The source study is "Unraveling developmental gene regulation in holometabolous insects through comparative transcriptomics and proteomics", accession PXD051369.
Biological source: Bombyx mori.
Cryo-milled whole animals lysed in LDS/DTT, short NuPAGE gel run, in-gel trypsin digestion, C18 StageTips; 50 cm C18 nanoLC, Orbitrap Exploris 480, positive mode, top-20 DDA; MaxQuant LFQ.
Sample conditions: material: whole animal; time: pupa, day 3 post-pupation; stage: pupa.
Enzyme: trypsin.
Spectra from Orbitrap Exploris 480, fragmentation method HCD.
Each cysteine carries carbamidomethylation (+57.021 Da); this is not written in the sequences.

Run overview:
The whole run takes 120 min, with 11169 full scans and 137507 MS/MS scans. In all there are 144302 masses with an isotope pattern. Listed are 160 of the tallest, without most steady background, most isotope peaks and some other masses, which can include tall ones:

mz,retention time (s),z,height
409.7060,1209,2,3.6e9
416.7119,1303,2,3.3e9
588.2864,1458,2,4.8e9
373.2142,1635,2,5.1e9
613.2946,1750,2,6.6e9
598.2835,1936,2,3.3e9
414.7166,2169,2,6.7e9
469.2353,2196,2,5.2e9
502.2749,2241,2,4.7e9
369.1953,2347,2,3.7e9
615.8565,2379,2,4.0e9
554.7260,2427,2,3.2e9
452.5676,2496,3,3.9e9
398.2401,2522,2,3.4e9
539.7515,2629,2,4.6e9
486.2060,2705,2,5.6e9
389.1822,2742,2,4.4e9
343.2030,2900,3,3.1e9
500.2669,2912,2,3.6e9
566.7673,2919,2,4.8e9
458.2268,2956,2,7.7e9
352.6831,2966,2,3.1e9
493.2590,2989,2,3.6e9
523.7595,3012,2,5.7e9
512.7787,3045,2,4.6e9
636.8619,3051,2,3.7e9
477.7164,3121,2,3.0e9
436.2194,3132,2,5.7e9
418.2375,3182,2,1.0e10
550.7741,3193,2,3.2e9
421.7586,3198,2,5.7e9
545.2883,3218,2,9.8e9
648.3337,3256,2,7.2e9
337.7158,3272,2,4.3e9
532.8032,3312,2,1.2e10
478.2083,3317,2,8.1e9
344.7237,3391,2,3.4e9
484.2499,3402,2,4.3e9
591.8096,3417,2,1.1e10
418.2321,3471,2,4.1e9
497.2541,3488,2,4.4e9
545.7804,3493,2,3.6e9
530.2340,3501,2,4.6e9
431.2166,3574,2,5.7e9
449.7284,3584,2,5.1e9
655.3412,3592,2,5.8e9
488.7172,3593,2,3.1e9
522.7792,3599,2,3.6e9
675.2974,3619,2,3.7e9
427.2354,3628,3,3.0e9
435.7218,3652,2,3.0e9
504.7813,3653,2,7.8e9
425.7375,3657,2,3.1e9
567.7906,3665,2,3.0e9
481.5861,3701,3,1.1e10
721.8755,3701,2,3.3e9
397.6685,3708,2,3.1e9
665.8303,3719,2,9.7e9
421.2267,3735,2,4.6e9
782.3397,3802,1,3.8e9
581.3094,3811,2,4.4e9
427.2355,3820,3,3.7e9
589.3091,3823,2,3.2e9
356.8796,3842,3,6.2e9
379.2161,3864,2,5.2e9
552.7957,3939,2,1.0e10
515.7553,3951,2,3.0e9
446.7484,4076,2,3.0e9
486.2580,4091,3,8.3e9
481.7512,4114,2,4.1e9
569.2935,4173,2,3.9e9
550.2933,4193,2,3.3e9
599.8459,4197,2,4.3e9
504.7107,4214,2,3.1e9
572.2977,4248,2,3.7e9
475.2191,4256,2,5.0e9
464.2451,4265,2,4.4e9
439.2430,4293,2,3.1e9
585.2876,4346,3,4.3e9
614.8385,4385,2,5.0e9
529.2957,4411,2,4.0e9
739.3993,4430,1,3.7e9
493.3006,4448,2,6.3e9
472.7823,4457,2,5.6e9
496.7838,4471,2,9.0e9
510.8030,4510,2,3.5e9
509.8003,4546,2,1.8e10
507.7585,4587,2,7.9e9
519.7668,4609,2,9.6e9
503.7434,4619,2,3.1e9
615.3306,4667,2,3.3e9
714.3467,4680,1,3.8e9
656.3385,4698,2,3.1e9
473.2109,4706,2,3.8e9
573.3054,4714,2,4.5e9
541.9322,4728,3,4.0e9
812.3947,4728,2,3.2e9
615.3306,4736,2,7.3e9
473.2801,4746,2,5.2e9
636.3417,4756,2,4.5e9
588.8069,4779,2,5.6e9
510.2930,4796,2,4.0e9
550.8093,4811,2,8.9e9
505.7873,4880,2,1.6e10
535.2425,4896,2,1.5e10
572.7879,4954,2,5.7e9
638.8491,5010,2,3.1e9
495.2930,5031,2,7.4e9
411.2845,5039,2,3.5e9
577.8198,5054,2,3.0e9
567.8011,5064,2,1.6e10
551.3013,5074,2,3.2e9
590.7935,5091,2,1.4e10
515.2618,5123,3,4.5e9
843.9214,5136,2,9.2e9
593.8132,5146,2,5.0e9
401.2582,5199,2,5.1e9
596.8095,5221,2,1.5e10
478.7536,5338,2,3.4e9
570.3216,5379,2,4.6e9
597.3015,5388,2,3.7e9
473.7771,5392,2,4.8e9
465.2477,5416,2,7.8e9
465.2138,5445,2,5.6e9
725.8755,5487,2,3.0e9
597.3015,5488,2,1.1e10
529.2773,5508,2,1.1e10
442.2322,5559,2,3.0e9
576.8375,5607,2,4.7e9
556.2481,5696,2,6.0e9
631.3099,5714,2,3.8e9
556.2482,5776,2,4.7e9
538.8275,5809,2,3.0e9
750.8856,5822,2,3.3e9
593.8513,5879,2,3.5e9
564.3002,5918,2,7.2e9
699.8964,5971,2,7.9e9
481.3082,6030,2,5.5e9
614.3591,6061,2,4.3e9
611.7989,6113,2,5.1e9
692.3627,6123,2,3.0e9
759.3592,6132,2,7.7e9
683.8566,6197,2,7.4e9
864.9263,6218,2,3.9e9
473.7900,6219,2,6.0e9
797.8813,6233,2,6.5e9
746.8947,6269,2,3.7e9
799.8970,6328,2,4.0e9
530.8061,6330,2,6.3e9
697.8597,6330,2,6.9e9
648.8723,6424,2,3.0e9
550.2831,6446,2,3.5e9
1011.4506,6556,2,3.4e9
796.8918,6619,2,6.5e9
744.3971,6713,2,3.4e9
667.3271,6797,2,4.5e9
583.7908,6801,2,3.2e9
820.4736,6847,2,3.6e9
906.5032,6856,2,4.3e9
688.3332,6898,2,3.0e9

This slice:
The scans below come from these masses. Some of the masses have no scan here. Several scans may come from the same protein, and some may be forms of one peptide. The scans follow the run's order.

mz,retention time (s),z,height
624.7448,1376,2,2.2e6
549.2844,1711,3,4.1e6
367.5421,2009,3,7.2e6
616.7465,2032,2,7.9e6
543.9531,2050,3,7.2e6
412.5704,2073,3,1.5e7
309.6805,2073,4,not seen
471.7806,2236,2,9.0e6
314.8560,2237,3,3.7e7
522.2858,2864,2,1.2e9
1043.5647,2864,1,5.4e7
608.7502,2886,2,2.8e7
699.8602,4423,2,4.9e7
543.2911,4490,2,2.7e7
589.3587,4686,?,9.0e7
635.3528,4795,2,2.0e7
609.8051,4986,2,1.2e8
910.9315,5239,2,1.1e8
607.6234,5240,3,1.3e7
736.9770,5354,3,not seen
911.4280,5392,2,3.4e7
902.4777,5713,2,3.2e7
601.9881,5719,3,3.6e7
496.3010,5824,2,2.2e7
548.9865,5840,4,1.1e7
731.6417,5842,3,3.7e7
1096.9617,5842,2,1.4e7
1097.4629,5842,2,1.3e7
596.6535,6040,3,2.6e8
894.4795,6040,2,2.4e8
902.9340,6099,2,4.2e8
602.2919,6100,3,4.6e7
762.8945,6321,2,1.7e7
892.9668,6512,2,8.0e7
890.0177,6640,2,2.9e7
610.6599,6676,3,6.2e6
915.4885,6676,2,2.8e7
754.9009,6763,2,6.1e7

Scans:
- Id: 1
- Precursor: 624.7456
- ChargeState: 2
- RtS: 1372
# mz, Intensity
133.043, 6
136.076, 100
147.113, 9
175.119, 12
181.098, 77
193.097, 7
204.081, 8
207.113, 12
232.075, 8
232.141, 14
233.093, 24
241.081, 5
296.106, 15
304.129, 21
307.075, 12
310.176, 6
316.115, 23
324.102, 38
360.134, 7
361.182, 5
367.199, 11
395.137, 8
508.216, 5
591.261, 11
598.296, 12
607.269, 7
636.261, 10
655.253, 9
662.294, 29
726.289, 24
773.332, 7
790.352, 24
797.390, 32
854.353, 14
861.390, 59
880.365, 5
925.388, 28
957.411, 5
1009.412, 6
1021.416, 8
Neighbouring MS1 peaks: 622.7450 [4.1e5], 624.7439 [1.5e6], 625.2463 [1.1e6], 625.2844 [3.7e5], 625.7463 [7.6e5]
ID: YCAQAM[+15.9949]M[+15.9949]EGR (prob. 0.99)
Source protein: Uncharacterized protein (A0A8R1WJT3)
Interpreted peaks: 175.119: y1 +R, 232.141: y2 +G, 361.182: y3 +E, 508.216: y4 +M[+15.9949], 655.253: y5 +M[+15.9949], 726.289: y6 +A, 854.353: y7 +Q, 925.388: y8 +A, 324.102: b2 +YC, 395.137: b3 +A, 662.294: y6-CH4SO, 790.352: y7-CH4SO, 861.390: y8-CH4SO, 1021.416: y9-CH4SO, 296.106: a2, 360.134: int(CAQ), 133.043: imm(C(cam)), 136.076: imm(Y)

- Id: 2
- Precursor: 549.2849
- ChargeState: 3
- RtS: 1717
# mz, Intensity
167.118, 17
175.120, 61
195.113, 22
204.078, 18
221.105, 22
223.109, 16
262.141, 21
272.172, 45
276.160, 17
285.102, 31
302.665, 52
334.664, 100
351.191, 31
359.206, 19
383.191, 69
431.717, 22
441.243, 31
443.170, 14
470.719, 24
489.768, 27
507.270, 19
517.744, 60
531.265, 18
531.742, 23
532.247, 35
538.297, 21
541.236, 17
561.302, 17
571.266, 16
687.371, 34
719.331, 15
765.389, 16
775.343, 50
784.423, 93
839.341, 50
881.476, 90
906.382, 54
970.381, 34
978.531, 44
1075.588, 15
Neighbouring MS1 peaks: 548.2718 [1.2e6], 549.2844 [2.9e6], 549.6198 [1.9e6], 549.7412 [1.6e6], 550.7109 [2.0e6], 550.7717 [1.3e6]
ID: HM[+15.9949]SAKPPPPPQTVDK (prob. 0.99)
Source protein: Ras suppressor protein 1 (A0A8R2QTN7)
Interpreted peaks: 262.141: y2 +DK, 687.371: y6, 784.423: y7 +P, 881.476: y8 +P, 441.243: y8^2+, 978.531: y9 +P, 489.768: y9^2+, 1075.588: y10 +P, 538.297: y10^2+, 285.102: b2 +HM[+15.9949], 443.170: b4 +SA, 571.266: b5 +K, 334.664: b6^2+ +P, 383.191: b7^2+ +P, 431.717: b8^2+ +P, 221.105: b2-CH4SO, 507.270: b5-CH4SO, 167.118: int(PP-CO), 195.113: int(PP)

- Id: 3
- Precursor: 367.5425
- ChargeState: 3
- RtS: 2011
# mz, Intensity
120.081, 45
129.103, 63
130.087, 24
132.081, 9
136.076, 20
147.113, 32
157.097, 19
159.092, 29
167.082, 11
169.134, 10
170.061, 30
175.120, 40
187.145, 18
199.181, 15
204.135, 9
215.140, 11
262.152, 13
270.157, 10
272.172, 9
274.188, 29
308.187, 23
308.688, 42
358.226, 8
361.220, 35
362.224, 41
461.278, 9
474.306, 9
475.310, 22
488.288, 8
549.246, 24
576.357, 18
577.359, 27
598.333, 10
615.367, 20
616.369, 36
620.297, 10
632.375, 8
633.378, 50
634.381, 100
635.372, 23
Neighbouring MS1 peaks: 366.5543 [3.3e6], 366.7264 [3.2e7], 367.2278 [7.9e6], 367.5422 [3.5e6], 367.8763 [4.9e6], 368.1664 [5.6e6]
ID: LIEFHKEGK (prob. 0.90)
Source protein: Glucosamine-6-phosphate isomerase (101746460, A0A8R2AKN6)
Interpreted peaks: 147.113: y1 +K, 204.135: y2 +G, 461.278: y4 +KE, 598.333: y5 +H, 129.103: y1-H2O, 130.087: y1-NH3, 199.181: a2, 120.081: imm(F)

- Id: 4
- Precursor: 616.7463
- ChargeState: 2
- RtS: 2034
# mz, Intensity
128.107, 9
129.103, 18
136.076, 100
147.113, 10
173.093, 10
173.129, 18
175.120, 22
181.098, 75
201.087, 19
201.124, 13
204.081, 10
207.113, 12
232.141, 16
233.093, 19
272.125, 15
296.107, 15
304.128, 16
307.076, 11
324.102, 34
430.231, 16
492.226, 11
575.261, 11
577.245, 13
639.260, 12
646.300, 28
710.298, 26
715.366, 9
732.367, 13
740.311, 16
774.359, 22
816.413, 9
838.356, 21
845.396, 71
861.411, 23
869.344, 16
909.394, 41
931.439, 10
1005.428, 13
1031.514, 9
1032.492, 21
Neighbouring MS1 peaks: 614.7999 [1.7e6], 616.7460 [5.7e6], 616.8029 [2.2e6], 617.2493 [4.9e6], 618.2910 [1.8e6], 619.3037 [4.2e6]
Relative to scan 1, the neutral mass is about 16.00 Da lighter. Shared peaks include that scan's b2, y1 and y2. Moved by the same mass: that scan's y4 to 492.226, y5 to 639.260, y6 to 710.298, y7 to 838.356, y8 to 909.394.
ID: YCAQAM[+15.9949]MEGR (prob. 0.95)
Source protein: Uncharacterized protein (A0A8R1WJT3)
Interpreted peaks: 175.120: y1 +R, 232.141: y2 +G, 492.226: y4 +ME, 639.260: y5 +M[+15.9949], 710.298: y6 +A, 838.356: y7 +Q, 909.394: y8 +A, 324.102: b2 +YC, 575.261: y5-CH4SO, 646.300: y6-CH4SO, 774.359: y7-CH4SO, 845.396: y8-CH4SO, 1005.428: y9-CH4SO, 296.107: a2, 136.076: imm(Y)

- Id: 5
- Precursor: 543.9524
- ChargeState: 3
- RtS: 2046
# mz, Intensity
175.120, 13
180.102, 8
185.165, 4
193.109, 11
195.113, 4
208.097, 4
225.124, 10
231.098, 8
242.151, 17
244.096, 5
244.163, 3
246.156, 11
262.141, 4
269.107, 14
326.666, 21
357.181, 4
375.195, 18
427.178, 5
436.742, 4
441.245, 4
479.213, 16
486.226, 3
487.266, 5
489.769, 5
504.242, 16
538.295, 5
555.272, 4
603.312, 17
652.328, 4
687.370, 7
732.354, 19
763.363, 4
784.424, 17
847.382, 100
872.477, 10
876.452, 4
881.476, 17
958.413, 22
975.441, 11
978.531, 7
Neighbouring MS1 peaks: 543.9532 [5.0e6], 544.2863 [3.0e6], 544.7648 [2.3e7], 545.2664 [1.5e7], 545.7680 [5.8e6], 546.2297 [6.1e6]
Compared with scan 2, the neutral mass is about 16.00 Da lighter. The peaks in common include scan 2's y2, y6, y7, y8, y8^2+, y9, y9^2+ and y10^2+. Moved by the same mass, divided by the ion's charge: scan 2's b2 to 269.107, b4 to 427.178, b5 to 555.272, b6^2+ to 326.666, b7^2+ to 375.195.
ID: HMSAKPPPPPQTVDK (prob. 0.99)
Source protein: Ras suppressor protein 1 (A0A8R2QTN7)
Interpreted peaks: 262.141: y2 +DK, 687.370: y6, 784.424: y7 +P, 881.476: y8 +P, 441.245: y8^2+, 978.531: y9 +P, 489.769: y9^2+, 538.295: y10^2+ +P, 269.107: b2 +HM, 427.178: b4 +SA, 555.272: b5 +K, 652.328: b6 +P, 326.666: b6^2+, 375.195: b7^2+ +P, 732.354: b7-NH3
Probably co-isolated: LQDEVEEAR, 2+, precursor 544.76. Ions: 175.120: y1, 242.151: b2, 246.156: y2, 357.181: b3, 504.242: y4, 603.312: y5, 847.382: y7, 975.441: y8

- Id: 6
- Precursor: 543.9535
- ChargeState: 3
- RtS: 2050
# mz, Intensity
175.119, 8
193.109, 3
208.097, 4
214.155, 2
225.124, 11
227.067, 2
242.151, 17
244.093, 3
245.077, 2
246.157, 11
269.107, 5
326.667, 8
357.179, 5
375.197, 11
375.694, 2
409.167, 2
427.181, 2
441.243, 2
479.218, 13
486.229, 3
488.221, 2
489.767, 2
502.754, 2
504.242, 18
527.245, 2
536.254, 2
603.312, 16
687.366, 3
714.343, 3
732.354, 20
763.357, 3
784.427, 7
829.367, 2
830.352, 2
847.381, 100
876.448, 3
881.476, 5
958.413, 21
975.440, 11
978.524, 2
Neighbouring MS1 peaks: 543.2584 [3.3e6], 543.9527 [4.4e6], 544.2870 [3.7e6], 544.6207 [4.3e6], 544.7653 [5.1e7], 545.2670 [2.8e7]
The same precursor as scan 5 and at about the same time. Shared peaks include that scan's b6^2+, b7^2+, y6, y7, y8, y8^2+, y9 and y9^2+.
ID: HMSAKPPPPPQTVDK (prob. 0.90)
Source protein: Ras suppressor protein 1 (A0A8R2QTN7)
Interpreted peaks: 687.366: y6, 784.427: y7 +P, 881.476: y8 +P, 441.243: y8^2+, 978.524: y9 +P, 489.767: y9^2+, 269.107: b2 +HM, 427.181: b4 +SA, 326.667: b6^2+ +KP, 375.197: b7^2+ +P, 409.167: b4-H2O, 732.354: b7-NH3
Probably co-isolated: LQDEVEEAR, 2+, precursor 544.76. Ions: 175.119: y1, 242.151: b2, 246.157: y2, 357.179: b3, 504.242: y4, 603.312: y5, 847.381: y7, 975.440: y8

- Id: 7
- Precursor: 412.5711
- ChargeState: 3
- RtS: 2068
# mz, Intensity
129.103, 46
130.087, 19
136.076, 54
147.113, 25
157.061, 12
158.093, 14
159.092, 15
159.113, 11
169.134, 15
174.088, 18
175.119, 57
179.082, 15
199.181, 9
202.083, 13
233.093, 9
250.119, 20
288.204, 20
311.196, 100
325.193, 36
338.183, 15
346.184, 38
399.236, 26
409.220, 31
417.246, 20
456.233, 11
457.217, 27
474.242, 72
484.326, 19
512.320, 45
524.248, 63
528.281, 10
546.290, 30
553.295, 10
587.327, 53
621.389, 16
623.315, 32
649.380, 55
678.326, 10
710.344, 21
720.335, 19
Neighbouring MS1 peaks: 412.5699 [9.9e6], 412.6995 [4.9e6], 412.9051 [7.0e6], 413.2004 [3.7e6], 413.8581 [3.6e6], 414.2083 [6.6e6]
ID: LRELHLQGNR (prob. 0.99)
Source protein: Ras suppressor protein 1 (A0A8R2QTN7)
Interpreted peaks: 175.119: y1 +R, 346.184: y3 +GN, 474.242: y4 +Q, 587.327: y5 +L, 399.236: b3 +LRE, 512.320: b4 +L, 649.380: b5 +H, 325.193: b5^2+, 158.093: y1-NH3, 456.233: y4-H2O, 457.217: y4-NH3, 553.295: y9-NH3^2+, 484.326: a4, 621.389: a5

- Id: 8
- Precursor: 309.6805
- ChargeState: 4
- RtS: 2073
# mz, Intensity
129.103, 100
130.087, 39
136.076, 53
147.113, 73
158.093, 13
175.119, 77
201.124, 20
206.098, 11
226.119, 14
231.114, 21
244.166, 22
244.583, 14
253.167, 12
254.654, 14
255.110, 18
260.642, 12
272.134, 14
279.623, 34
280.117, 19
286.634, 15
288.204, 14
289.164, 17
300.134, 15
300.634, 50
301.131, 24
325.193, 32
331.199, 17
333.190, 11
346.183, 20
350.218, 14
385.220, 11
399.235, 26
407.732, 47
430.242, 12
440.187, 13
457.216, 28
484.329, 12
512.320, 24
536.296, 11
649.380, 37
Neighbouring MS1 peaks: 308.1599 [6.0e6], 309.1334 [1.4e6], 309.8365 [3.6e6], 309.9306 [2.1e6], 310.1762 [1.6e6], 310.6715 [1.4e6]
Same neutral mass as scan 7, at another charge and at about the same time. Recurring here: scan 7's b3, b4, b5, b5^2+, y1 and y3.
ID: LRELHLQGNR (prob. 0.99)
Source protein: Ras suppressor protein 1 (A0A8R2QTN7)
Interpreted peaks: 175.119: y1 +R, 289.164: y2 +N, 346.183: y3 +G, 399.235: b3 +LRE, 512.320: b4 +L, 649.380: b5 +H, 325.193: b5^2+, 158.093: y1-NH3, 272.134: y2-NH3, 457.216: y4-NH3, 253.167: b2-NH3, 484.329: a4, 536.296: int(RELH)

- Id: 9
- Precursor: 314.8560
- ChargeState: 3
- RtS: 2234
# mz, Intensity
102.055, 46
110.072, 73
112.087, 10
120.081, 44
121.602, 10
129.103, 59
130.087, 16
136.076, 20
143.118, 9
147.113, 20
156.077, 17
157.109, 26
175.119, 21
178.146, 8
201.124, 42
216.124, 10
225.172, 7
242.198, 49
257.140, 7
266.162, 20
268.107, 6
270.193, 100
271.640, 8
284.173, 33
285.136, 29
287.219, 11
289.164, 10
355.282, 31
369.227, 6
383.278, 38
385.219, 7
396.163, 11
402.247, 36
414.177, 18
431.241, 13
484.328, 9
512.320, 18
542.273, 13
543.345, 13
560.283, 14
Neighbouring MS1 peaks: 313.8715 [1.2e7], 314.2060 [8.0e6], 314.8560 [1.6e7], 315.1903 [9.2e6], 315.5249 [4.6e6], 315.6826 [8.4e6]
ID: RLIEFHK (prob. 0.99)
Source protein: Glucosamine-6-phosphate isomerase (101746460, A0A8R2AKN6)
Interpreted peaks: 147.113: y1 +K, 284.173: y2 +H, 431.241: y3 +F, 216.124: y3^2+, 560.283: y4 +E, 270.193: b2 +RL, 383.278: b3 +I, 512.320: b4 +E, 129.103: y1-H2O, 130.087: y1-NH3, 266.162: y2-H2O, 542.273: y4-H2O, 271.640: y4-H2O^2+, 385.219: y6-NH3^2+, 242.198: a2, 355.282: a3, 484.328: a4, 257.140: int(FH-CO), 285.136: int(FH), 414.177: int(EFH), 102.055: imm(E), 110.072: imm(H), 112.087: imm(R-NH3), 120.081: imm(F)

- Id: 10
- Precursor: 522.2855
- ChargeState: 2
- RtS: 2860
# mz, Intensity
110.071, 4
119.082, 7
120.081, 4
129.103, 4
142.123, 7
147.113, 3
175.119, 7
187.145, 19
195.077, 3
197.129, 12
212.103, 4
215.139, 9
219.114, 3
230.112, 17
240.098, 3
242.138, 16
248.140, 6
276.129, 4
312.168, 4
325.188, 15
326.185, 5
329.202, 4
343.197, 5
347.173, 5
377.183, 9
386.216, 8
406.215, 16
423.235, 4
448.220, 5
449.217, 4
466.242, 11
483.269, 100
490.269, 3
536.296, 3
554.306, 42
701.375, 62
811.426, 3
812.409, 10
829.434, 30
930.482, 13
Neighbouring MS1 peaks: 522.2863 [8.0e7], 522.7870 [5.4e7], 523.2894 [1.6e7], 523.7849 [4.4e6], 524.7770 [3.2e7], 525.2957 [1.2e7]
ID: ITQFAPGPGR (prob. 0.99)
Source protein: Glucosamine-6-phosphate isomerase (101746460, A0A8R2AKN6)
Interpreted peaks: 175.119: y1 +R, 386.216: y4 +GPG, 483.269: y5 +P, 242.138: y5^2+, 554.306: y6 +A, 701.375: y7 +F, 829.434: y8 +Q, 930.482: y9 +T, 215.139: b2 +IT, 343.197: b3 +Q, 490.269: b4 +F, 312.168: y3-NH3, 466.242: y5-NH3, 812.409: y8-NH3, 197.129: b2-H2O, 325.188: b3-H2O, 187.145: a2, 212.103: int(GPG), 219.114: int(FA), 230.112: int(TQ), 347.173: int(QFA), 377.183: int(TQF), 448.220: int(TQFA), 120.081: imm(F)

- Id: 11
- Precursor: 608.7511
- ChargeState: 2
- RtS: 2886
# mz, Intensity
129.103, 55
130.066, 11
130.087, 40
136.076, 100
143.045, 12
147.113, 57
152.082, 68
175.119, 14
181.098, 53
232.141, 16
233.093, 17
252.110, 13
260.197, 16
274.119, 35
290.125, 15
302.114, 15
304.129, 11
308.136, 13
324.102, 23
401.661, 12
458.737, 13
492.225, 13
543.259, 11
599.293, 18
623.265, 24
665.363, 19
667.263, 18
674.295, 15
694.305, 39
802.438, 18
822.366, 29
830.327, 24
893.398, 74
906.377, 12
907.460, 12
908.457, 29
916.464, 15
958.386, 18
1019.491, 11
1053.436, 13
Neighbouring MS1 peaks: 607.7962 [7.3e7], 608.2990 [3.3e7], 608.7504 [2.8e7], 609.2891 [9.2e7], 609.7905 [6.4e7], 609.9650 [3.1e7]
Against scan 4, the neutral mass is about 15.99 Da lighter. The peaks in common include scan 4's b2, y1, y2 and y4. Shifted by that mass: that scan's y5 to 623.265, y6 to 694.305, y7 to 822.366, y8 to 893.398.
ID: YCAQAMMEGR (prob. 0.99)
Source protein: Uncharacterized protein (A0A8R1WJT3)
Interpreted peaks: 175.119: y1 +R, 232.141: y2 +G, 492.225: y4 +ME, 623.265: y5 +M, 694.305: y6 +A, 822.366: y7 +Q, 893.398: y8 +A, 1053.436: y9 +C, 324.102: b2 +YC, 136.076: imm(Y)

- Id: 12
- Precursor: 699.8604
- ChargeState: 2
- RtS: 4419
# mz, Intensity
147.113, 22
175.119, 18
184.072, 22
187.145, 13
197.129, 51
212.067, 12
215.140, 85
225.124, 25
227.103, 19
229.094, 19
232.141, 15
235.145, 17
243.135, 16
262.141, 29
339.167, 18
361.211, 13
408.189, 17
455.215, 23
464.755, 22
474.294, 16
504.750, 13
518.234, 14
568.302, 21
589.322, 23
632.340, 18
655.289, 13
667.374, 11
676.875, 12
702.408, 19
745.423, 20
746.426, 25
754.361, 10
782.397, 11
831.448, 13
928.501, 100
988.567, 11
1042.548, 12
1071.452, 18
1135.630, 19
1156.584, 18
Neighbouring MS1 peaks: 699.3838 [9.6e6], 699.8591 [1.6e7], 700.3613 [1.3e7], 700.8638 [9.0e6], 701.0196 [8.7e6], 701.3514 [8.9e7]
ID: EINNPEIDLVDK (prob. 0.99)
Source protein: Ras suppressor protein 1 (A0A8R2QTN7)
Interpreted peaks: 147.113: y1 +K, 262.141: y2 +D, 361.211: y3 +V, 474.294: y4 +L, 589.322: y5 +D, 702.408: y6 +I, 831.448: y7 +E, 928.501: y8 +P, 464.755: y8^2+, 1042.548: y9 +N, 1156.584: y10 +N, 243.135: b2 +EI, 225.124: b2-H2O, 339.167: b3-H2O, 215.140: a2, 227.103: int(PE), 229.094: int(NN), 455.215: int(PEID), 568.302: int(PEIDL), 667.374: int(PEIDLV)

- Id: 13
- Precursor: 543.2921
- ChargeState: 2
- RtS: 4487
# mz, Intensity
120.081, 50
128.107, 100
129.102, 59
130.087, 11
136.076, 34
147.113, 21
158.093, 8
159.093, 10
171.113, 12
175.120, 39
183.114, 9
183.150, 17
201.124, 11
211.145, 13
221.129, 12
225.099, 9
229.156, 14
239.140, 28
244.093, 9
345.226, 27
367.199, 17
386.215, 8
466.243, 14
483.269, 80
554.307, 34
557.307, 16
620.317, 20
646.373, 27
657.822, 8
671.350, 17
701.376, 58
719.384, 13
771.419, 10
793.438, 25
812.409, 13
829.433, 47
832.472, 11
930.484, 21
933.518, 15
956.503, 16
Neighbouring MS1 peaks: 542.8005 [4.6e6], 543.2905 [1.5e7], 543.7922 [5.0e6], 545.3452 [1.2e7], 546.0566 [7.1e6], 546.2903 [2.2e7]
Relative to scan 10, the neutral mass is about 42.01 Da heavier. The peaks in common include that scan's y1, y4, y5, y6, y7, y8 and y9.
ID: [+42.0106]-ITQFAPGPGR (prob. 0.90)
Source protein: Glucosamine-6-phosphate isomerase (101746460, A0A8R2AKN6)
Interpreted peaks: 175.120: y1 +R, 386.215: y4 +GPG, 483.269: y5 +P, 554.307: y6 +A, 701.376: y7 +F, 829.433: y8 +Q, 930.484: y9 +T, 158.093: y1-NH3, 466.243: y5-NH3, 812.409: y8-NH3, 239.140: b2-H2O, 367.199: b3-H2O, 128.107: a1, 229.156: a2, 120.081: imm(F)

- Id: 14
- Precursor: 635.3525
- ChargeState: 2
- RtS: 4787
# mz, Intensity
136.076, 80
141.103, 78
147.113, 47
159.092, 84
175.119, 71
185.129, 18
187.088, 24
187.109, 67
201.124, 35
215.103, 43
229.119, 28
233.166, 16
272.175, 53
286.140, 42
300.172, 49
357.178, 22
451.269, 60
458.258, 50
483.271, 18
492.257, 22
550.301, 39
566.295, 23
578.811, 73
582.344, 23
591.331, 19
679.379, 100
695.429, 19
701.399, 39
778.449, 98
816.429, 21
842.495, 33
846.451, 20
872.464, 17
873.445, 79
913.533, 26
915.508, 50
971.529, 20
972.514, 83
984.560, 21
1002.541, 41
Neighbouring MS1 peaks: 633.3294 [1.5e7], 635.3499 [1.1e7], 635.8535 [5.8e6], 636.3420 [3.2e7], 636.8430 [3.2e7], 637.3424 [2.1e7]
ID: LGPSHVLDYLR (prob. 0.99)
Source protein: Ras suppressor protein 1 (A0A8R2QTN7)
Interpreted peaks: 175.119: y1 +R, 451.269: y3 +YL, 566.295: y4 +D, 679.379: y5 +L, 778.449: y6 +V, 915.508: y7 +H, 458.258: y7^2+, 1002.541: y8 +S, 550.301: y9^2+ +P, 578.811: y10^2+ +G, 492.257: b5, 591.331: b6 +V, 201.124: int(LD-CO), 229.119: int(LD), 136.076: imm(Y)

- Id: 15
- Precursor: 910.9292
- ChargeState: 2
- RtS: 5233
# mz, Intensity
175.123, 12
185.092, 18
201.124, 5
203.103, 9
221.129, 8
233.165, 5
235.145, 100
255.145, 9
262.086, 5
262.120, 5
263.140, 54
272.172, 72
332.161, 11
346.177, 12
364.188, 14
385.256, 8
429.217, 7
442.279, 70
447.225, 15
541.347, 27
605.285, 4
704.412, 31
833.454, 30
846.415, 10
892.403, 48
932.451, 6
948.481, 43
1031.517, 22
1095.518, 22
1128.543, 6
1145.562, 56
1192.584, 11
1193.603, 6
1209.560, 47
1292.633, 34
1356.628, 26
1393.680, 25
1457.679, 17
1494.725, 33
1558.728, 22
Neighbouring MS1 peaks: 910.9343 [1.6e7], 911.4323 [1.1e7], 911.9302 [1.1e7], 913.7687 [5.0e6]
ID: YVTTFNM[+15.9949]DEYVGLPR (prob. 0.99)
Source protein: Glucosamine-6-phosphate isomerase (101746460, A0A8R2AKN6)
Interpreted peaks: 272.172: y2 +PR, 385.256: y3 +L, 442.279: y4 +G, 541.347: y5 +V, 704.412: y6 +Y, 833.454: y7 +E, 948.481: y8 +D, 1095.518: y9 +M[+15.9949], 1209.560: y10 +N, 605.285: y10^2+, 1356.628: y11 +F, 1457.679: y12 +T, 1558.728: y13 +T, 263.140: b2 +YV, 364.188: b3 +T, 255.145: y2-NH3, 1031.517: y9-CH4SO, 1145.562: y10-CH4SO, 1292.633: y11-CH4SO, 1393.680: y12-CH4SO, 1494.725: y13-CH4SO, 346.177: b3-H2O, 447.225: b4-H2O, 235.145: a2, 185.092: int(TT-H2O), 201.124: int(VT), 203.103: int(TT), 262.086: int(NM[+15.9949]), 262.120: int(FN)

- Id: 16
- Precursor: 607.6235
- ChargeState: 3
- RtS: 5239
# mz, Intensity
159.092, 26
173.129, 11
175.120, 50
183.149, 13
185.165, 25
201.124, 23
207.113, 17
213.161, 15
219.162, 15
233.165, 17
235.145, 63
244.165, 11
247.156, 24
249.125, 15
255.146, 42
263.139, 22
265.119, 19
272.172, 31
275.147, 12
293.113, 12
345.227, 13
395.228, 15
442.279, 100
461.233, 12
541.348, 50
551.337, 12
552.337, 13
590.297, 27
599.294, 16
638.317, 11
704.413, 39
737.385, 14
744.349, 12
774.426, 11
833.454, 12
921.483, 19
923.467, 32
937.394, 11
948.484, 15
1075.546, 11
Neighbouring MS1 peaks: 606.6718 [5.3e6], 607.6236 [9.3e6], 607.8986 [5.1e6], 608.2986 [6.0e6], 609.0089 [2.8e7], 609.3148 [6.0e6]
Same neutral mass as scan 15, at another charge and at about the same time. Recurring here: that scan's b2, y2, y4, y5, y6, y7 and y8.
ID: YVTTFNM[+15.9949]DEYVGLPR (prob. 0.99)
Source protein: Glucosamine-6-phosphate isomerase (101746460, A0A8R2AKN6)
Interpreted peaks: 175.120: y1 +R, 272.172: y2 +P, 442.279: y4 +GL, 541.348: y5 +V, 704.413: y6 +Y, 833.454: y7 +E, 948.484: y8 +D, 263.139: b2 +YV, 255.146: y2-NH3, 235.145: a2, 173.129: int(VT-CO), 201.124: int(VT), 249.125: int(TF), 265.119: int(EY-CO), 293.113: int(EY)

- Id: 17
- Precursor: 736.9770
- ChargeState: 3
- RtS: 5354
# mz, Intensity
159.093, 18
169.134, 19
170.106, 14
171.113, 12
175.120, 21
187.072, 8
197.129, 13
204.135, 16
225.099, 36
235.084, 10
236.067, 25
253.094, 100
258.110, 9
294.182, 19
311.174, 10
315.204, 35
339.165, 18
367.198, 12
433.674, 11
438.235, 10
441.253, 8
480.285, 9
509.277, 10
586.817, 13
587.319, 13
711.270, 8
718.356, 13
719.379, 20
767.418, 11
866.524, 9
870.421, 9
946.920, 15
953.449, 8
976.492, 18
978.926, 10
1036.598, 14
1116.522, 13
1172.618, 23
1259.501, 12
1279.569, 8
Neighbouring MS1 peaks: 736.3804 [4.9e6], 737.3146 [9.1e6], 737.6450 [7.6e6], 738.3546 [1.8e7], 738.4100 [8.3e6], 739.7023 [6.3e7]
ID: DHPESYHYYM[+15.9949]WNEFFK (prob. 0.90)
Source protein: Glucosamine-6-phosphate isomerase (101746460, A0A8R2AKN6)
Interpreted peaks: 294.182: y2 +FK, 441.253: y3 +F, 870.421: y6 +WNE, 978.926: y14^2+, 253.094: b2 +DH, 433.674: b7^2+, 953.449: y7-CH4SO, 1116.522: y8-CH4SO, 946.920: y14-CH4SO^2+, 235.084: b2-H2O, 711.270: b6-H2O, 225.099: a2, 159.093: imm(W)

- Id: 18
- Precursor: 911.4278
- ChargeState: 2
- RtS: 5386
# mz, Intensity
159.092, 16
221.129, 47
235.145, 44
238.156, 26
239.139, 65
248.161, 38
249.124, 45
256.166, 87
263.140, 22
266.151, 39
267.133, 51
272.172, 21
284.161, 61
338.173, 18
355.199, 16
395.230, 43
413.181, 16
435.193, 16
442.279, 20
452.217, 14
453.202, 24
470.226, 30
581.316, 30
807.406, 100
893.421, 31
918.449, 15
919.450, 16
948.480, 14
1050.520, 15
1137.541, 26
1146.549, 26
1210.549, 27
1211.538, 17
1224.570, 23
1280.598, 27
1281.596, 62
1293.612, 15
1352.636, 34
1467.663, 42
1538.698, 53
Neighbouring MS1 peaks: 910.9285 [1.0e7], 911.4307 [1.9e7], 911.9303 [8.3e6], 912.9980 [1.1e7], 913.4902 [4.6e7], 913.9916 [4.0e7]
Against scan 16, the neutral mass is about 0.99 Da heavier. Recurring here: that scan's b2, y2, y4 and y8.
ID: YVTTFN[+0.9840]M[+15.9949]DEYVGLPR (prob. 0.55)
Source protein: Glucosamine-6-phosphate isomerase (101746460, A0A8R2AKN6), if the peptide is right
Interpreted peaks: 272.172: y2 +PR, 442.279: y4 +GL, 948.480: y8, 1210.549: y10 +N[+0.9840]M[+15.9949], 263.140: b2 +YV, 1146.549: y10-CH4SO, 1293.612: y11-CH4SO, 235.145: a2

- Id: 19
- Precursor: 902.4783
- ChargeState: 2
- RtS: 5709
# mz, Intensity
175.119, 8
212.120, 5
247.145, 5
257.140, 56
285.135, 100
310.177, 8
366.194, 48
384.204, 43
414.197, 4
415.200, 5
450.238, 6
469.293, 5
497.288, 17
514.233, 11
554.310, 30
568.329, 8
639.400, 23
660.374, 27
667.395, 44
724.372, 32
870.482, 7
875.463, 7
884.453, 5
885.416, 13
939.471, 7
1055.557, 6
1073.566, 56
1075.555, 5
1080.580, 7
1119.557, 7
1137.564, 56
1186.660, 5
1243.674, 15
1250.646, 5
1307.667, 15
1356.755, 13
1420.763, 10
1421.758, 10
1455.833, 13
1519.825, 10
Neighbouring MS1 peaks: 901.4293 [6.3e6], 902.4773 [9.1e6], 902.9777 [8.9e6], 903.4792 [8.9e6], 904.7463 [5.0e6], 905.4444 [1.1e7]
ID: HFVLGLPTGGTPLGM[+15.9949]YK (prob. 0.99)
Source protein: Glucosamine-6-phosphate isomerase (101746460, A0A8R2AKN6)
Interpreted peaks: 310.177: y2 +YK, 514.233: y4 +GM[+15.9949], 724.372: y6 +PL, 939.471: y9 +GGT, 1137.564: y11 +PT, 1250.646: y12 +L, 1307.667: y13 +G, 1420.763: y14 +L, 1519.825: y15 +V, 285.135: b2 +HF, 384.204: b3 +V, 497.288: b4 +L, 554.310: b5 +G, 667.395: b6 +L, 1080.580: b11, 450.238: y4-CH4SO, 660.374: y6-CH4SO, 875.463: y9-CH4SO, 1073.566: y11-CH4SO, 1119.557: y11-H2O, 1243.674: y13-CH4SO, 1356.755: y14-CH4SO, 1455.833: y15-CH4SO, 366.194: b3-H2O, 257.140: a2, 469.293: a4, 639.400: a6, 870.482: prec-CH4SO^2+, 247.145: int(FV), 414.197: int(PTGGT), 415.200: int(PLGM[+15.9949]), 1421.758: y14 M+1

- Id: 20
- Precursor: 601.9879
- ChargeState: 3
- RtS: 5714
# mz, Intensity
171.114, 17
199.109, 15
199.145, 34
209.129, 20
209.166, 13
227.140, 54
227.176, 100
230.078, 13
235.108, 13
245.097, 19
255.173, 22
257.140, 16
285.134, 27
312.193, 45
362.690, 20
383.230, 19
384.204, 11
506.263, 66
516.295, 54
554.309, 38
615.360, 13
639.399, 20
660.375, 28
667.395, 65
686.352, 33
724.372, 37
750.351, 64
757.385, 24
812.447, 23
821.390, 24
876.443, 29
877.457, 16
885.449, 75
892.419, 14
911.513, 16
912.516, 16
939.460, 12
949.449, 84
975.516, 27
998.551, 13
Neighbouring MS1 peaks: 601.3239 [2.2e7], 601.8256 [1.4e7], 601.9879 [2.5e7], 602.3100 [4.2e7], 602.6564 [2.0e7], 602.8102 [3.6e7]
Same neutral mass as scan 19, in a different charge state and at about the same time. Recurring here: scan 19's b2, b3, b5, b6, y6 and y9.
ID: HFVLGLPTGGTPLGM[+15.9949]YK (prob. 0.90)
Source protein: Glucosamine-6-phosphate isomerase (101746460, A0A8R2AKN6)
Interpreted peaks: 724.372: y6, 362.690: y6^2+, 939.460: y9 +GGT, 285.134: b2 +HF, 384.204: b3 +V, 554.309: b5 +LG, 667.395: b6 +L, 660.375: y6-CH4SO, 257.140: a2, 639.399: a6

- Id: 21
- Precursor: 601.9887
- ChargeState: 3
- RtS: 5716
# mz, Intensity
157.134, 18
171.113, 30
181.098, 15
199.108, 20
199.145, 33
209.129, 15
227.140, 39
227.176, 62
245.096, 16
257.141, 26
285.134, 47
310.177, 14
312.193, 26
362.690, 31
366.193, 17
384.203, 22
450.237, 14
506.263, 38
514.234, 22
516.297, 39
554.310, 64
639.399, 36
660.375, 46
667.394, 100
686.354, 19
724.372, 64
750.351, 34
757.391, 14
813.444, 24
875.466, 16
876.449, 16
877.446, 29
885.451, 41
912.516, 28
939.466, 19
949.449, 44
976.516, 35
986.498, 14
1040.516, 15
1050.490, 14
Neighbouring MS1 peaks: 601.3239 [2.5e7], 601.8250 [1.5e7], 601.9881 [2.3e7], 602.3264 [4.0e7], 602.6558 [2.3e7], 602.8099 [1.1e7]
The same neutral mass as scan 19, at another charge and at about the same time. Shared peaks include scan 19's b2, b3, b5, b6, y2, y4, y6 and y9.
ID: HFVLGLPTGGTPLGM[+15.9949]YK (prob. 0.99)
Source protein: Glucosamine-6-phosphate isomerase (101746460, A0A8R2AKN6)
Interpreted peaks: 310.177: y2 +YK, 514.234: y4 +GM[+15.9949], 724.372: y6 +PL, 362.690: y6^2+, 939.466: y9 +GGT, 1040.516: y10 +T, 285.134: b2 +HF, 384.203: b3 +V, 554.310: b5 +LG, 667.394: b6 +L, 450.237: y4-CH4SO, 660.375: y6-CH4SO, 875.466: y9-CH4SO, 976.516: y10-CH4SO, 366.193: b3-H2O, 257.141: a2, 639.399: a6, 312.193: int(LPT)

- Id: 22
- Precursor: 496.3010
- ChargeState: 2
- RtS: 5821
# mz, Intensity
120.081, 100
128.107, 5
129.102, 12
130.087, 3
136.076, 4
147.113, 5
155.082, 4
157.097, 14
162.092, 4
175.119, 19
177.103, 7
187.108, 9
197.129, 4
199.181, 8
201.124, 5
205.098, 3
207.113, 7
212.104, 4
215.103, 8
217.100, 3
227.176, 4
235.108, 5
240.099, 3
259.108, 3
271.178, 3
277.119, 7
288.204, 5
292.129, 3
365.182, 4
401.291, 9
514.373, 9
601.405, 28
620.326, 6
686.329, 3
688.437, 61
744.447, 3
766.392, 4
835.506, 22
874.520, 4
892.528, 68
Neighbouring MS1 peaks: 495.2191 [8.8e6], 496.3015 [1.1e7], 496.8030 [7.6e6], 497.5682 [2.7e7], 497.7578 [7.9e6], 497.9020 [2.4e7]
ID: VGFSSLLLR (prob. 0.99)
Source protein: Uncharacterized protein (A0A8R2G8S9)
Interpreted peaks: 175.119: y1 +R, 288.204: y2 +L, 401.291: y3 +L, 514.373: y4 +L, 601.405: y5 +S, 688.437: y6 +S, 835.506: y7 +F, 892.528: y8 +G, 157.097: b2 +VG, 271.178: y2-NH3, 874.520: y8-H2O, 129.102: a2, 177.103: int(GF-CO), 199.181: int(LL-CO), 201.124: int(SL), 205.098: int(GF), 207.113: int(FS-CO), 217.100: int(FS-H2O), 227.176: int(LL), 235.108: int(FS), 292.129: int(GFS), 120.081: imm(F)

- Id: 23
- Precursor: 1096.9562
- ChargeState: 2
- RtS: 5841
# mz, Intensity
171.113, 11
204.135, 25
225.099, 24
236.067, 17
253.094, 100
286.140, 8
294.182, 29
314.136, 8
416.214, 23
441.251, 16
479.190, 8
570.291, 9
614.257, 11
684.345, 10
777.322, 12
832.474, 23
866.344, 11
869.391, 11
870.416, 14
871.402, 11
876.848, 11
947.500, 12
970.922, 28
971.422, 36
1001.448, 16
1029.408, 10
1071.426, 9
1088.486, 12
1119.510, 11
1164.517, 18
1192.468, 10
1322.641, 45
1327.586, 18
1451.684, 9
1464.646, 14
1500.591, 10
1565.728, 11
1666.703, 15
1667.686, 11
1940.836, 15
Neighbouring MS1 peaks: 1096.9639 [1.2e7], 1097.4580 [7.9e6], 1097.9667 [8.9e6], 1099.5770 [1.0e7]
Compared with scan 17, this peptide measures about 16.01 Da lighter. Shared peaks include that scan's b2, y2, y3 and y6. Moved by the same mass, divided by the ion's charge: that scan's y14^2+ to 970.922.
ID: DHPESYHYYMWNEFFK (prob. 0.90)
Source protein: Glucosamine-6-phosphate isomerase (101746460, A0A8R2AKN6)
Interpreted peaks: 294.182: y2 +FK, 441.251: y3 +F, 570.291: y4 +E, 870.416: y6 +WN, 1001.448: y7 +M, 1164.517: y8 +Y, 1327.586: y9 +Y, 1464.646: y10 +H, 1940.836: y14, 970.922: y14^2+, 253.094: b2 +DH, 479.190: b4 +PE, 866.344: b7 +SYH, 1029.408: b8 +Y, 1192.468: b9 +Y, 876.848: b13^2+, 225.099: a2, 314.136: int(PES), 614.257: int(PESYH), 777.322: int(PESYHY), 971.422: y14^2+ M+1

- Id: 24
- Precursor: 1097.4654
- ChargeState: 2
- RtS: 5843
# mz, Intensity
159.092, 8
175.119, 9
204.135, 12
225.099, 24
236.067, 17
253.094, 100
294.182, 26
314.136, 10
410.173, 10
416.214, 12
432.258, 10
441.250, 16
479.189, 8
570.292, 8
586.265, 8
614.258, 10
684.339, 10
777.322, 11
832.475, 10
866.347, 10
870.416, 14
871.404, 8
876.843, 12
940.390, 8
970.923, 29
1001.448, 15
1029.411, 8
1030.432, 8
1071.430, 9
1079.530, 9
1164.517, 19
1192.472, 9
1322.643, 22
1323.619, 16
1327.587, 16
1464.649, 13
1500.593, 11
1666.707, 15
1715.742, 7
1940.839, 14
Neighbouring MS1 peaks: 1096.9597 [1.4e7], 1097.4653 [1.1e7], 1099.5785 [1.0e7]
ID: DHPESYHYYMWNEFFK selected as M+1 (prob. 0.99)
Source protein: Glucosamine-6-phosphate isomerase (101746460, A0A8R2AKN6)
Interpreted peaks: 294.182: y2 +FK, 441.250: y3 +F, 570.292: y4 +E, 684.339: y5 +N, 870.416: y6 +W, 1164.517: y8 +YM, 1327.587: y9 +Y, 1464.649: y10 +H, 1940.839: y14, 970.923: y14^2+, 253.094: b2 +DH, 479.189: b4 +PE, 866.347: b7 +SYH, 1029.411: b8 +Y, 1192.472: b9 +Y, 876.843: b13^2+, 225.099: a2, 314.136: int(PES), 614.258: int(PESYH), 777.322: int(PESYHY), 159.092: imm(W)

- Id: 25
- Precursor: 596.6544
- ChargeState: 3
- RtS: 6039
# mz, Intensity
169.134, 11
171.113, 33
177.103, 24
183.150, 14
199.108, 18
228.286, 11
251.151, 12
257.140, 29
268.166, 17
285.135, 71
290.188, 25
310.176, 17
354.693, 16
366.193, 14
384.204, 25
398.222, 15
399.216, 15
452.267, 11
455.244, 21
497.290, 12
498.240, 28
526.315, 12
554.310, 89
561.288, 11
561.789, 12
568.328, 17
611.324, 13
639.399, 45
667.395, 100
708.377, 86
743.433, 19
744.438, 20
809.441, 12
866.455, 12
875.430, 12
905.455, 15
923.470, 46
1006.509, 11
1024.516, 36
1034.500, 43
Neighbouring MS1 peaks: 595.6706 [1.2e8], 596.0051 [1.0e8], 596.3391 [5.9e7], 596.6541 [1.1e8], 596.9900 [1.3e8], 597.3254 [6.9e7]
Against scan 20, this peptide measures about 16.00 Da lighter. Recurring here: scan 20's b2, b3, b5 and b6. Shifted by that mass, divided by the ion's charge: scan 20's y6 to 708.377, y6^2+ to 354.693, y9 to 923.470.
ID: HFVLGLPTGGTPLGMYK (prob. 0.99)
Source protein: Glucosamine-6-phosphate isomerase (101746460, A0A8R2AKN6)
Interpreted peaks: 310.176: y2 +YK, 498.240: y4 +GM, 611.324: y5 +L, 708.377: y6 +P, 354.693: y6^2+, 923.470: y9 +GGT, 1024.516: y10 +T, 561.288: y11^2+ +P, 285.135: b2 +HF, 384.204: b3 +V, 497.290: b4 +L, 554.310: b5 +G, 667.395: b6 +L, 905.455: y9-H2O, 1006.509: y10-H2O, 366.193: b3-H2O, 257.140: a2, 526.315: a5, 639.399: a6, 171.113: int(LG), 199.108: int(PT), 268.166: int(GLP), 561.789: y11^2+ M+1

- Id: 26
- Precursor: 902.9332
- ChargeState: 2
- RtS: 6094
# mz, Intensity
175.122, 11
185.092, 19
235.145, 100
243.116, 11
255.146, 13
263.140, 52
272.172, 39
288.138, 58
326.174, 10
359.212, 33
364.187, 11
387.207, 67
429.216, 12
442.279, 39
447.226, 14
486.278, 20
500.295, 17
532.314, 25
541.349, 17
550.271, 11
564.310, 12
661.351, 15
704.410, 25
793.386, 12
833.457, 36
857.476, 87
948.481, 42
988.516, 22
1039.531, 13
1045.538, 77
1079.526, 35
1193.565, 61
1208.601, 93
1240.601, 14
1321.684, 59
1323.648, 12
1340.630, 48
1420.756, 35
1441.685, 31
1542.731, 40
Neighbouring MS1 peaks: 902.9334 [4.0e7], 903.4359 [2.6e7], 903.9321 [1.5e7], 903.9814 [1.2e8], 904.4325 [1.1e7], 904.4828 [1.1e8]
Compared with scan 15, this peptide measures about 15.99 Da lighter. The peaks in common include that scan's b2, b3, y2, y4, y5, y6, y7 and y8. Moved by the same mass: that scan's y9 to 1079.526, y10 to 1193.565, y11 to 1340.630, y12 to 1441.685, y13 to 1542.731.
ID: YVTTFNMDEYVGLPR (prob. 0.99)
Source protein: Glucosamine-6-phosphate isomerase (101746460, A0A8R2AKN6)
Interpreted peaks: 272.172: y2 +PR, 442.279: y4 +GL, 541.349: y5 +V, 704.410: y6 +Y, 833.457: y7 +E, 948.481: y8 +D, 1079.526: y9 +M, 1193.565: y10 +N, 1340.630: y11 +F, 1441.685: y12 +T, 1542.731: y13 +T, 263.140: b2 +YV, 364.187: b3 +T, 255.146: y2-NH3, 447.226: b4-H2O, 235.145: a2

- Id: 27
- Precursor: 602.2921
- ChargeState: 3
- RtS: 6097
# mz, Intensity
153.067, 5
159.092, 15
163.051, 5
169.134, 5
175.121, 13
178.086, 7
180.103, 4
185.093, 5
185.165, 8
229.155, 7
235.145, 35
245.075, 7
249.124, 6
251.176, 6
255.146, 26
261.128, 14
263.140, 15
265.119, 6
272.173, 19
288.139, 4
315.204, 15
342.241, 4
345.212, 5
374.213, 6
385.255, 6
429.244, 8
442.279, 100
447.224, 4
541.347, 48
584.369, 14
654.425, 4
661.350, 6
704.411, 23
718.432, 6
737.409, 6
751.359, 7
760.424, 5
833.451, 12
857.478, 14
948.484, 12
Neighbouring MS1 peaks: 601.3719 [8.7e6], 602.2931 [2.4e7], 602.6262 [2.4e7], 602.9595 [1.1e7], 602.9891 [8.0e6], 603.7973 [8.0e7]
The same neutral mass as scan 26, at another charge and at about the same time. Recurring here: that scan's b2, y2, y4, y5, y6, y7 and y8.
ID: YVTTFNMDEYVGLPR (prob. 0.99)
Source protein: Glucosamine-6-phosphate isomerase (101746460, A0A8R2AKN6)
Interpreted peaks: 175.121: y1 +R, 272.173: y2 +P, 385.255: y3 +L, 442.279: y4 +G, 541.347: y5 +V, 704.411: y6 +Y, 833.451: y7 +E, 948.484: y8 +D, 263.140: b2 +YV, 255.146: y2-NH3, 447.224: b4-H2O, 235.145: a2, 249.124: int(TF)

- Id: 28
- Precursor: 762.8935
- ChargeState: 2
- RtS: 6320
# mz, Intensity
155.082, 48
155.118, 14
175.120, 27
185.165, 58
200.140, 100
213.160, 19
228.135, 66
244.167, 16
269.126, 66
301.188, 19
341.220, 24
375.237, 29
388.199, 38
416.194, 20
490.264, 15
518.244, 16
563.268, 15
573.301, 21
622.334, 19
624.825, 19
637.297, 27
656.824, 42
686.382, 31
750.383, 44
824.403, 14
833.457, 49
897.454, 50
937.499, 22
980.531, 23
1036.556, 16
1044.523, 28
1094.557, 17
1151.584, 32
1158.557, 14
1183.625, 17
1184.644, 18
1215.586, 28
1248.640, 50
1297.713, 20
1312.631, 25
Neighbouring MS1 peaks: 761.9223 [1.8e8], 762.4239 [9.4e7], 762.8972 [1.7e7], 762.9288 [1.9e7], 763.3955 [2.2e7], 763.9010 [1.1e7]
ID: VLPGNFFIM[+15.9949]DSLR (prob. 0.90)
Source protein: Ras suppressor protein 1 (A0A8R2QTN7)
Interpreted peaks: 175.120: y1 +R, 375.237: y3 +SL, 490.264: y4 +D, 637.297: y5 +M[+15.9949], 750.383: y6 +I, 897.454: y7 +F, 1044.523: y8 +F, 1158.557: y9 +N, 1215.586: y10 +G, 1312.631: y11 +P, 656.824: y11^2+, 213.160: b2 +VL, 573.301: y5-CH4SO, 686.382: y6-CH4SO, 833.457: y7-CH4SO, 1151.584: y10-CH4SO, 1248.640: y11-CH4SO, 624.825: y11-CH4SO^2+, 185.165: a2, 269.126: int(PGN), 416.194: int(PGNF)

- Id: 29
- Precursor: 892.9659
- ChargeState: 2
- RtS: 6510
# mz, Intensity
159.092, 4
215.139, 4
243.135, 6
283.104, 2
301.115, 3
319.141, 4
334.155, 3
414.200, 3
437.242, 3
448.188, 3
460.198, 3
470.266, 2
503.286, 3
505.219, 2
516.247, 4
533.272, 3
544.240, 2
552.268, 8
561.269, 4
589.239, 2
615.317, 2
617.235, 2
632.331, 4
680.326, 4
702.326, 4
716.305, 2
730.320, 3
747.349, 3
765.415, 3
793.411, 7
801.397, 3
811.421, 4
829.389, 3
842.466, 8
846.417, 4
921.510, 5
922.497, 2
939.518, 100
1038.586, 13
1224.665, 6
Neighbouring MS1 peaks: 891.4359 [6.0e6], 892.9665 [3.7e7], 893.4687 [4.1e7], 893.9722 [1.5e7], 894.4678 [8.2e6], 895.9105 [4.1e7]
ID: LEGNFWVPPIEDQLK (prob. 0.99)
Source protein: Ras suppressor protein 1 (A0A8R2QTN7)
Interpreted peaks: 503.286: y4, 632.331: y5 +E, 842.466: y7 +PI, 939.518: y8 +P, 470.266: y8^2+, 1038.586: y9 +V, 1224.665: y10 +W, 243.135: b2 +LE, 414.200: b4 +GN, 561.269: b5 +F, 747.349: b6 +W, 846.417: b7 +V, 921.510: y8-H2O, 922.497: y8-NH3, 544.240: b5-NH3, 730.320: b6-NH3, 829.389: b7-NH3, 215.139: a2, 533.272: a5, 283.104: int(EGN-H2O), 301.115: int(EGN), 319.141: int(GNF), 334.155: int(FW), 437.242: int(PPIE), 505.219: int(GNFW), 552.268: int(PPIED), 680.326: int(PPIEDQ), 159.092: imm(W)

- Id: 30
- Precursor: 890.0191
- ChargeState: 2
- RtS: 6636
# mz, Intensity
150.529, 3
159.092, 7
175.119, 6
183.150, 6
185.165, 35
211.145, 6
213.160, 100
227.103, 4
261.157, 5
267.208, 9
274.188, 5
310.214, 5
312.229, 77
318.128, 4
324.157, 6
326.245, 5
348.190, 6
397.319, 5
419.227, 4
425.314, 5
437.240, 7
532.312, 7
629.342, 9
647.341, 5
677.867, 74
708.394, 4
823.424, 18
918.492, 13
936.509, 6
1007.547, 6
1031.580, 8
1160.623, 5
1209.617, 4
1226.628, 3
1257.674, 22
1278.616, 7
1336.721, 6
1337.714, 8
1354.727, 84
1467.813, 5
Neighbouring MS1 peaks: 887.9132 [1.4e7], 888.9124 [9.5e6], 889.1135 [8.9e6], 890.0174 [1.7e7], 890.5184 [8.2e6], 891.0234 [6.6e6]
ID: LVVLPPEIGTLDLASNK (prob. 0.99)
Source protein: Ras suppressor protein 1 (A0A8R2QTN7)
Interpreted peaks: 261.157: y2 +NK, 348.190: y3 +S, 419.227: y4 +A, 532.312: y5 +L, 647.341: y6 +D, 918.492: y9 +GTL, 1031.580: y10 +I, 1160.623: y11 +E, 1257.674: y12 +P, 629.342: y12^2+, 1354.727: y13 +P, 677.867: y13^2+, 1467.813: y14 +L, 213.160: b2 +LV, 312.229: b3 +V, 425.314: b4 +L, 1336.721: y13-H2O, 185.165: a2, 397.319: a4, 183.150: int(LP-CO), 211.145: int(LP), 227.103: int(PE), 310.214: int(VLP), 324.157: int(PPE), 437.240: int(LPPE), 1337.714: y13-H2O M+1

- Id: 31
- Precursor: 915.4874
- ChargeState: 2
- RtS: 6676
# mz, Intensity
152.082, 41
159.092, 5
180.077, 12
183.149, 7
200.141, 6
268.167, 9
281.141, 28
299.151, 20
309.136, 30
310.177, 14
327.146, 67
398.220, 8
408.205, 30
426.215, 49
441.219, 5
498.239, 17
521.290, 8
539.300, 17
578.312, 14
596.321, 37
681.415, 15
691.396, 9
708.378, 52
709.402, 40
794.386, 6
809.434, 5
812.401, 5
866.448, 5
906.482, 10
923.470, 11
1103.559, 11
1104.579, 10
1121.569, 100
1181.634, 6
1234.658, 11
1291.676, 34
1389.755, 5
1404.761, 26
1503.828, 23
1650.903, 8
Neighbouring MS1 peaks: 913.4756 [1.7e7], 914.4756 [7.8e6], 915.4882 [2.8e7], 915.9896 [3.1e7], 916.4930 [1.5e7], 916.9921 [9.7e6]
Relative to scan 25, this peptide measures about 42.02 Da heavier. The peaks in common include that scan's y2, y4, y6 and y9. Moved by the same mass: that scan's b2 to 327.146, b3 to 426.215, b4 to 539.300, b5 to 596.321, b6 to 709.402.
ID: [+42.0106]-HFVLGLPTGGTPLGMYK (prob. 0.90)
Source protein: Glucosamine-6-phosphate isomerase (101746460, A0A8R2AKN6)
Interpreted peaks: 310.177: y2 +YK, 441.219: y3 +M, 498.239: y4 +G, 708.378: y6 +PL, 809.434: y7 +T, 866.448: y8 +G, 923.470: y9 +G, 1121.569: y11 +PT, 1234.658: y12 +L, 1291.676: y13 +G, 1404.761: y14 +L, 1503.828: y15 +V, 1650.903: y16 +F, 180.077: b1 +[+42.0106]-H, 327.146: b2 +F, 426.215: b3 +V, 539.300: b4 +L, 596.321: b5 +G, 709.402: b6 +L, 1389.755: b14, 1103.559: y11-H2O, 309.136: b2-H2O, 408.205: b3-H2O, 521.290: b4-H2O, 578.312: b5-H2O, 691.396: b6-H2O, 1104.579: b11-H2O, 152.082: a1, 299.151: a2, 398.220: a3, 681.415: a6, 906.482: prec-H2O^2+, 268.167: int(GLP)

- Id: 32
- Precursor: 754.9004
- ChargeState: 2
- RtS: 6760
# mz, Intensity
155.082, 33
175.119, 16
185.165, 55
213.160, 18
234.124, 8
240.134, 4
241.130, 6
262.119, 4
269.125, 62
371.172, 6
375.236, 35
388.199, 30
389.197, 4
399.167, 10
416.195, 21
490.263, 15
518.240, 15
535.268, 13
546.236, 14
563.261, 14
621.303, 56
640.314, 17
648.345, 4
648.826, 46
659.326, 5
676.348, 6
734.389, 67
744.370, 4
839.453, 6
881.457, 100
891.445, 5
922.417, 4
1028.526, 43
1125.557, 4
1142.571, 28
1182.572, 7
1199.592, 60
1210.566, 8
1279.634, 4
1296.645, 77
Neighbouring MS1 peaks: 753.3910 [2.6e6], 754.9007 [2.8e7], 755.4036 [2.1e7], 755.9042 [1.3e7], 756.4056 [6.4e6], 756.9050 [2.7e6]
Against scan 28, the neutral mass is about 15.99 Da lighter. Recurring here: that scan's b2, y1, y3 and y4. Moved by the same mass: that scan's y5 to 621.303, y6 to 734.389, y7 to 881.457, y8 to 1028.526, y9 to 1142.571.
ID: VLPGNFFIMDSLR (prob. 0.99)
Source protein: Ras suppressor protein 1 (A0A8R2QTN7)
Interpreted peaks: 175.119: y1 +R, 375.236: y3 +SL, 490.263: y4 +D, 621.303: y5 +M, 734.389: y6 +I, 881.457: y7 +F, 1028.526: y8 +F, 1142.571: y9 +N, 1199.592: y10 +G, 1296.645: y11 +P, 648.826: y11^2+, 213.160: b2 +VL, 1182.572: y10-NH3, 640.314: y11-NH3^2+, 185.165: a2, 155.082: int(PG), 234.124: int(NF-CO), 262.119: int(NF), 269.125: int(PGN), 416.195: int(PGNF), 563.261: int(PGNFF), 676.348: int(PGNFFI)

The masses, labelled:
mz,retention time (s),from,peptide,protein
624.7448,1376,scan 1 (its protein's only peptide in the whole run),YCAQAM[+15.9949]M[+15.9949]EGR,Uncharacterized protein (A0A8R1WJT3) (rests on one peptide)
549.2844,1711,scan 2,HM[+15.9949]SAKPPPPPQTVDK,Ras suppressor protein 1 (A0A8R2QTN7)
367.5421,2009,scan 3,LIEFHKEGK,Glucosamine-6-phosphate isomerase (A0A8R2AKN6)
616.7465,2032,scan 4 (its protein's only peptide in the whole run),YCAQAM[+15.9949]MEGR,Uncharacterized protein (A0A8R1WJT3) (rests on one peptide)
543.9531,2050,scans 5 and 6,HMSAKPPPPPQTVDK,Ras suppressor protein 1 (A0A8R2QTN7)
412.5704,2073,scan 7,LRELHLQGNR,Ras suppressor protein 1 (A0A8R2QTN7)
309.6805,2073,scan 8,LRELHLQGNR,Ras suppressor protein 1 (A0A8R2QTN7)
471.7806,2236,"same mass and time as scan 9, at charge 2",RLIEFHK,Glucosamine-6-phosphate isomerase (A0A8R2AKN6)
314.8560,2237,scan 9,RLIEFHK,Glucosamine-6-phosphate isomerase (A0A8R2AKN6)
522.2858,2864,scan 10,ITQFAPGPGR,Glucosamine-6-phosphate isomerase (A0A8R2AKN6)
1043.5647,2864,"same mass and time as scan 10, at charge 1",ITQFAPGPGR,Glucosamine-6-phosphate isomerase (A0A8R2AKN6)
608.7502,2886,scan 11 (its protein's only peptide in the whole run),YCAQAMMEGR,Uncharacterized protein (A0A8R1WJT3) (rests on one peptide)
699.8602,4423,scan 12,EINNPEIDLVDK,Ras suppressor protein 1 (A0A8R2QTN7)
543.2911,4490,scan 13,[+42.0106]-ITQFAPGPGR,Glucosamine-6-phosphate isomerase (A0A8R2AKN6)
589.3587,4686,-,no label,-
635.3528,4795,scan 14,LGPSHVLDYLR,Ras suppressor protein 1 (A0A8R2QTN7)
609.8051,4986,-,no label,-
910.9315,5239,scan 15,YVTTFNM[+15.9949]DEYVGLPR,Glucosamine-6-phosphate isomerase (A0A8R2AKN6)
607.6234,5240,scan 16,YVTTFNM[+15.9949]DEYVGLPR,Glucosamine-6-phosphate isomerase (A0A8R2AKN6)
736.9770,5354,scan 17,DHPESYHYYM[+15.9949]WNEFFK,Glucosamine-6-phosphate isomerase (A0A8R2AKN6)
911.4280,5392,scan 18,YVTTFN[+0.9840]M[+15.9949]DEYVGLPR (uncertain),"Glucosamine-6-phosphate isomerase (A0A8R2AKN6), if the peptide is right"
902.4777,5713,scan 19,HFVLGLPTGGTPLGM[+15.9949]YK,Glucosamine-6-phosphate isomerase (A0A8R2AKN6)
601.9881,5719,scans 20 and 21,HFVLGLPTGGTPLGM[+15.9949]YK,Glucosamine-6-phosphate isomerase (A0A8R2AKN6)
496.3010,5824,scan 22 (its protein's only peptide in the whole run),VGFSSLLLR,Uncharacterized protein (A0A8R2G8S9) (rests on one peptide)
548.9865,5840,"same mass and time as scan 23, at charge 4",DHPESYHYYMWNEFFK,Glucosamine-6-phosphate isomerase (A0A8R2AKN6)
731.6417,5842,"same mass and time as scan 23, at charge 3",DHPESYHYYMWNEFFK,Glucosamine-6-phosphate isomerase (A0A8R2AKN6)
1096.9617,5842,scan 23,DHPESYHYYMWNEFFK,Glucosamine-6-phosphate isomerase (A0A8R2AKN6)
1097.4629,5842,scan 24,DHPESYHYYMWNEFFK selected as M+1,Glucosamine-6-phosphate isomerase (A0A8R2AKN6)
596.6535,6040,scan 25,HFVLGLPTGGTPLGMYK,Glucosamine-6-phosphate isomerase (A0A8R2AKN6)
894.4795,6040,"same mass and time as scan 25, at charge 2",HFVLGLPTGGTPLGMYK,Glucosamine-6-phosphate isomerase (A0A8R2AKN6)
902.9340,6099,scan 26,YVTTFNMDEYVGLPR,Glucosamine-6-phosphate isomerase (A0A8R2AKN6)
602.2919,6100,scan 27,YVTTFNMDEYVGLPR,Glucosamine-6-phosphate isomerase (A0A8R2AKN6)
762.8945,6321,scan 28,VLPGNFFIM[+15.9949]DSLR,Ras suppressor protein 1 (A0A8R2QTN7)
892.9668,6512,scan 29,LEGNFWVPPIEDQLK,Ras suppressor protein 1 (A0A8R2QTN7)
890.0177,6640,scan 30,LVVLPPEIGTLDLASNK,Ras suppressor protein 1 (A0A8R2QTN7)
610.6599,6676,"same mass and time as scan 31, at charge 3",[+42.0106]-HFVLGLPTGGTPLGMYK,Glucosamine-6-phosphate isomerase (A0A8R2AKN6)
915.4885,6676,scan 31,[+42.0106]-HFVLGLPTGGTPLGMYK,Glucosamine-6-phosphate isomerase (A0A8R2AKN6)
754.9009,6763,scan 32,VLPGNFFIMDSLR,Ras suppressor protein 1 (A0A8R2QTN7)

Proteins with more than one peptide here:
- Scans 2, 5, 6, 7, 8, 12, 14, 28, 29, 30 and 32: 7 peptides of Ras suppressor protein 1 (A0A8R2QTN7). These scans cover residues 28-39, 139-151, 196-222, 227-252 and 263-277 of its 285 residues.
- Scans 3, 9, 10, 13, 15, 16, 17, 19, 20, 21, 23, 24, 25, 26, 27 and 31: 6 peptides of Glucosamine-6-phosphate isomerase (101746460, A0A8R2AKN6). These scans cover residues 24-60 and 65-95 of its 278 residues. Scan 18 may belong here too.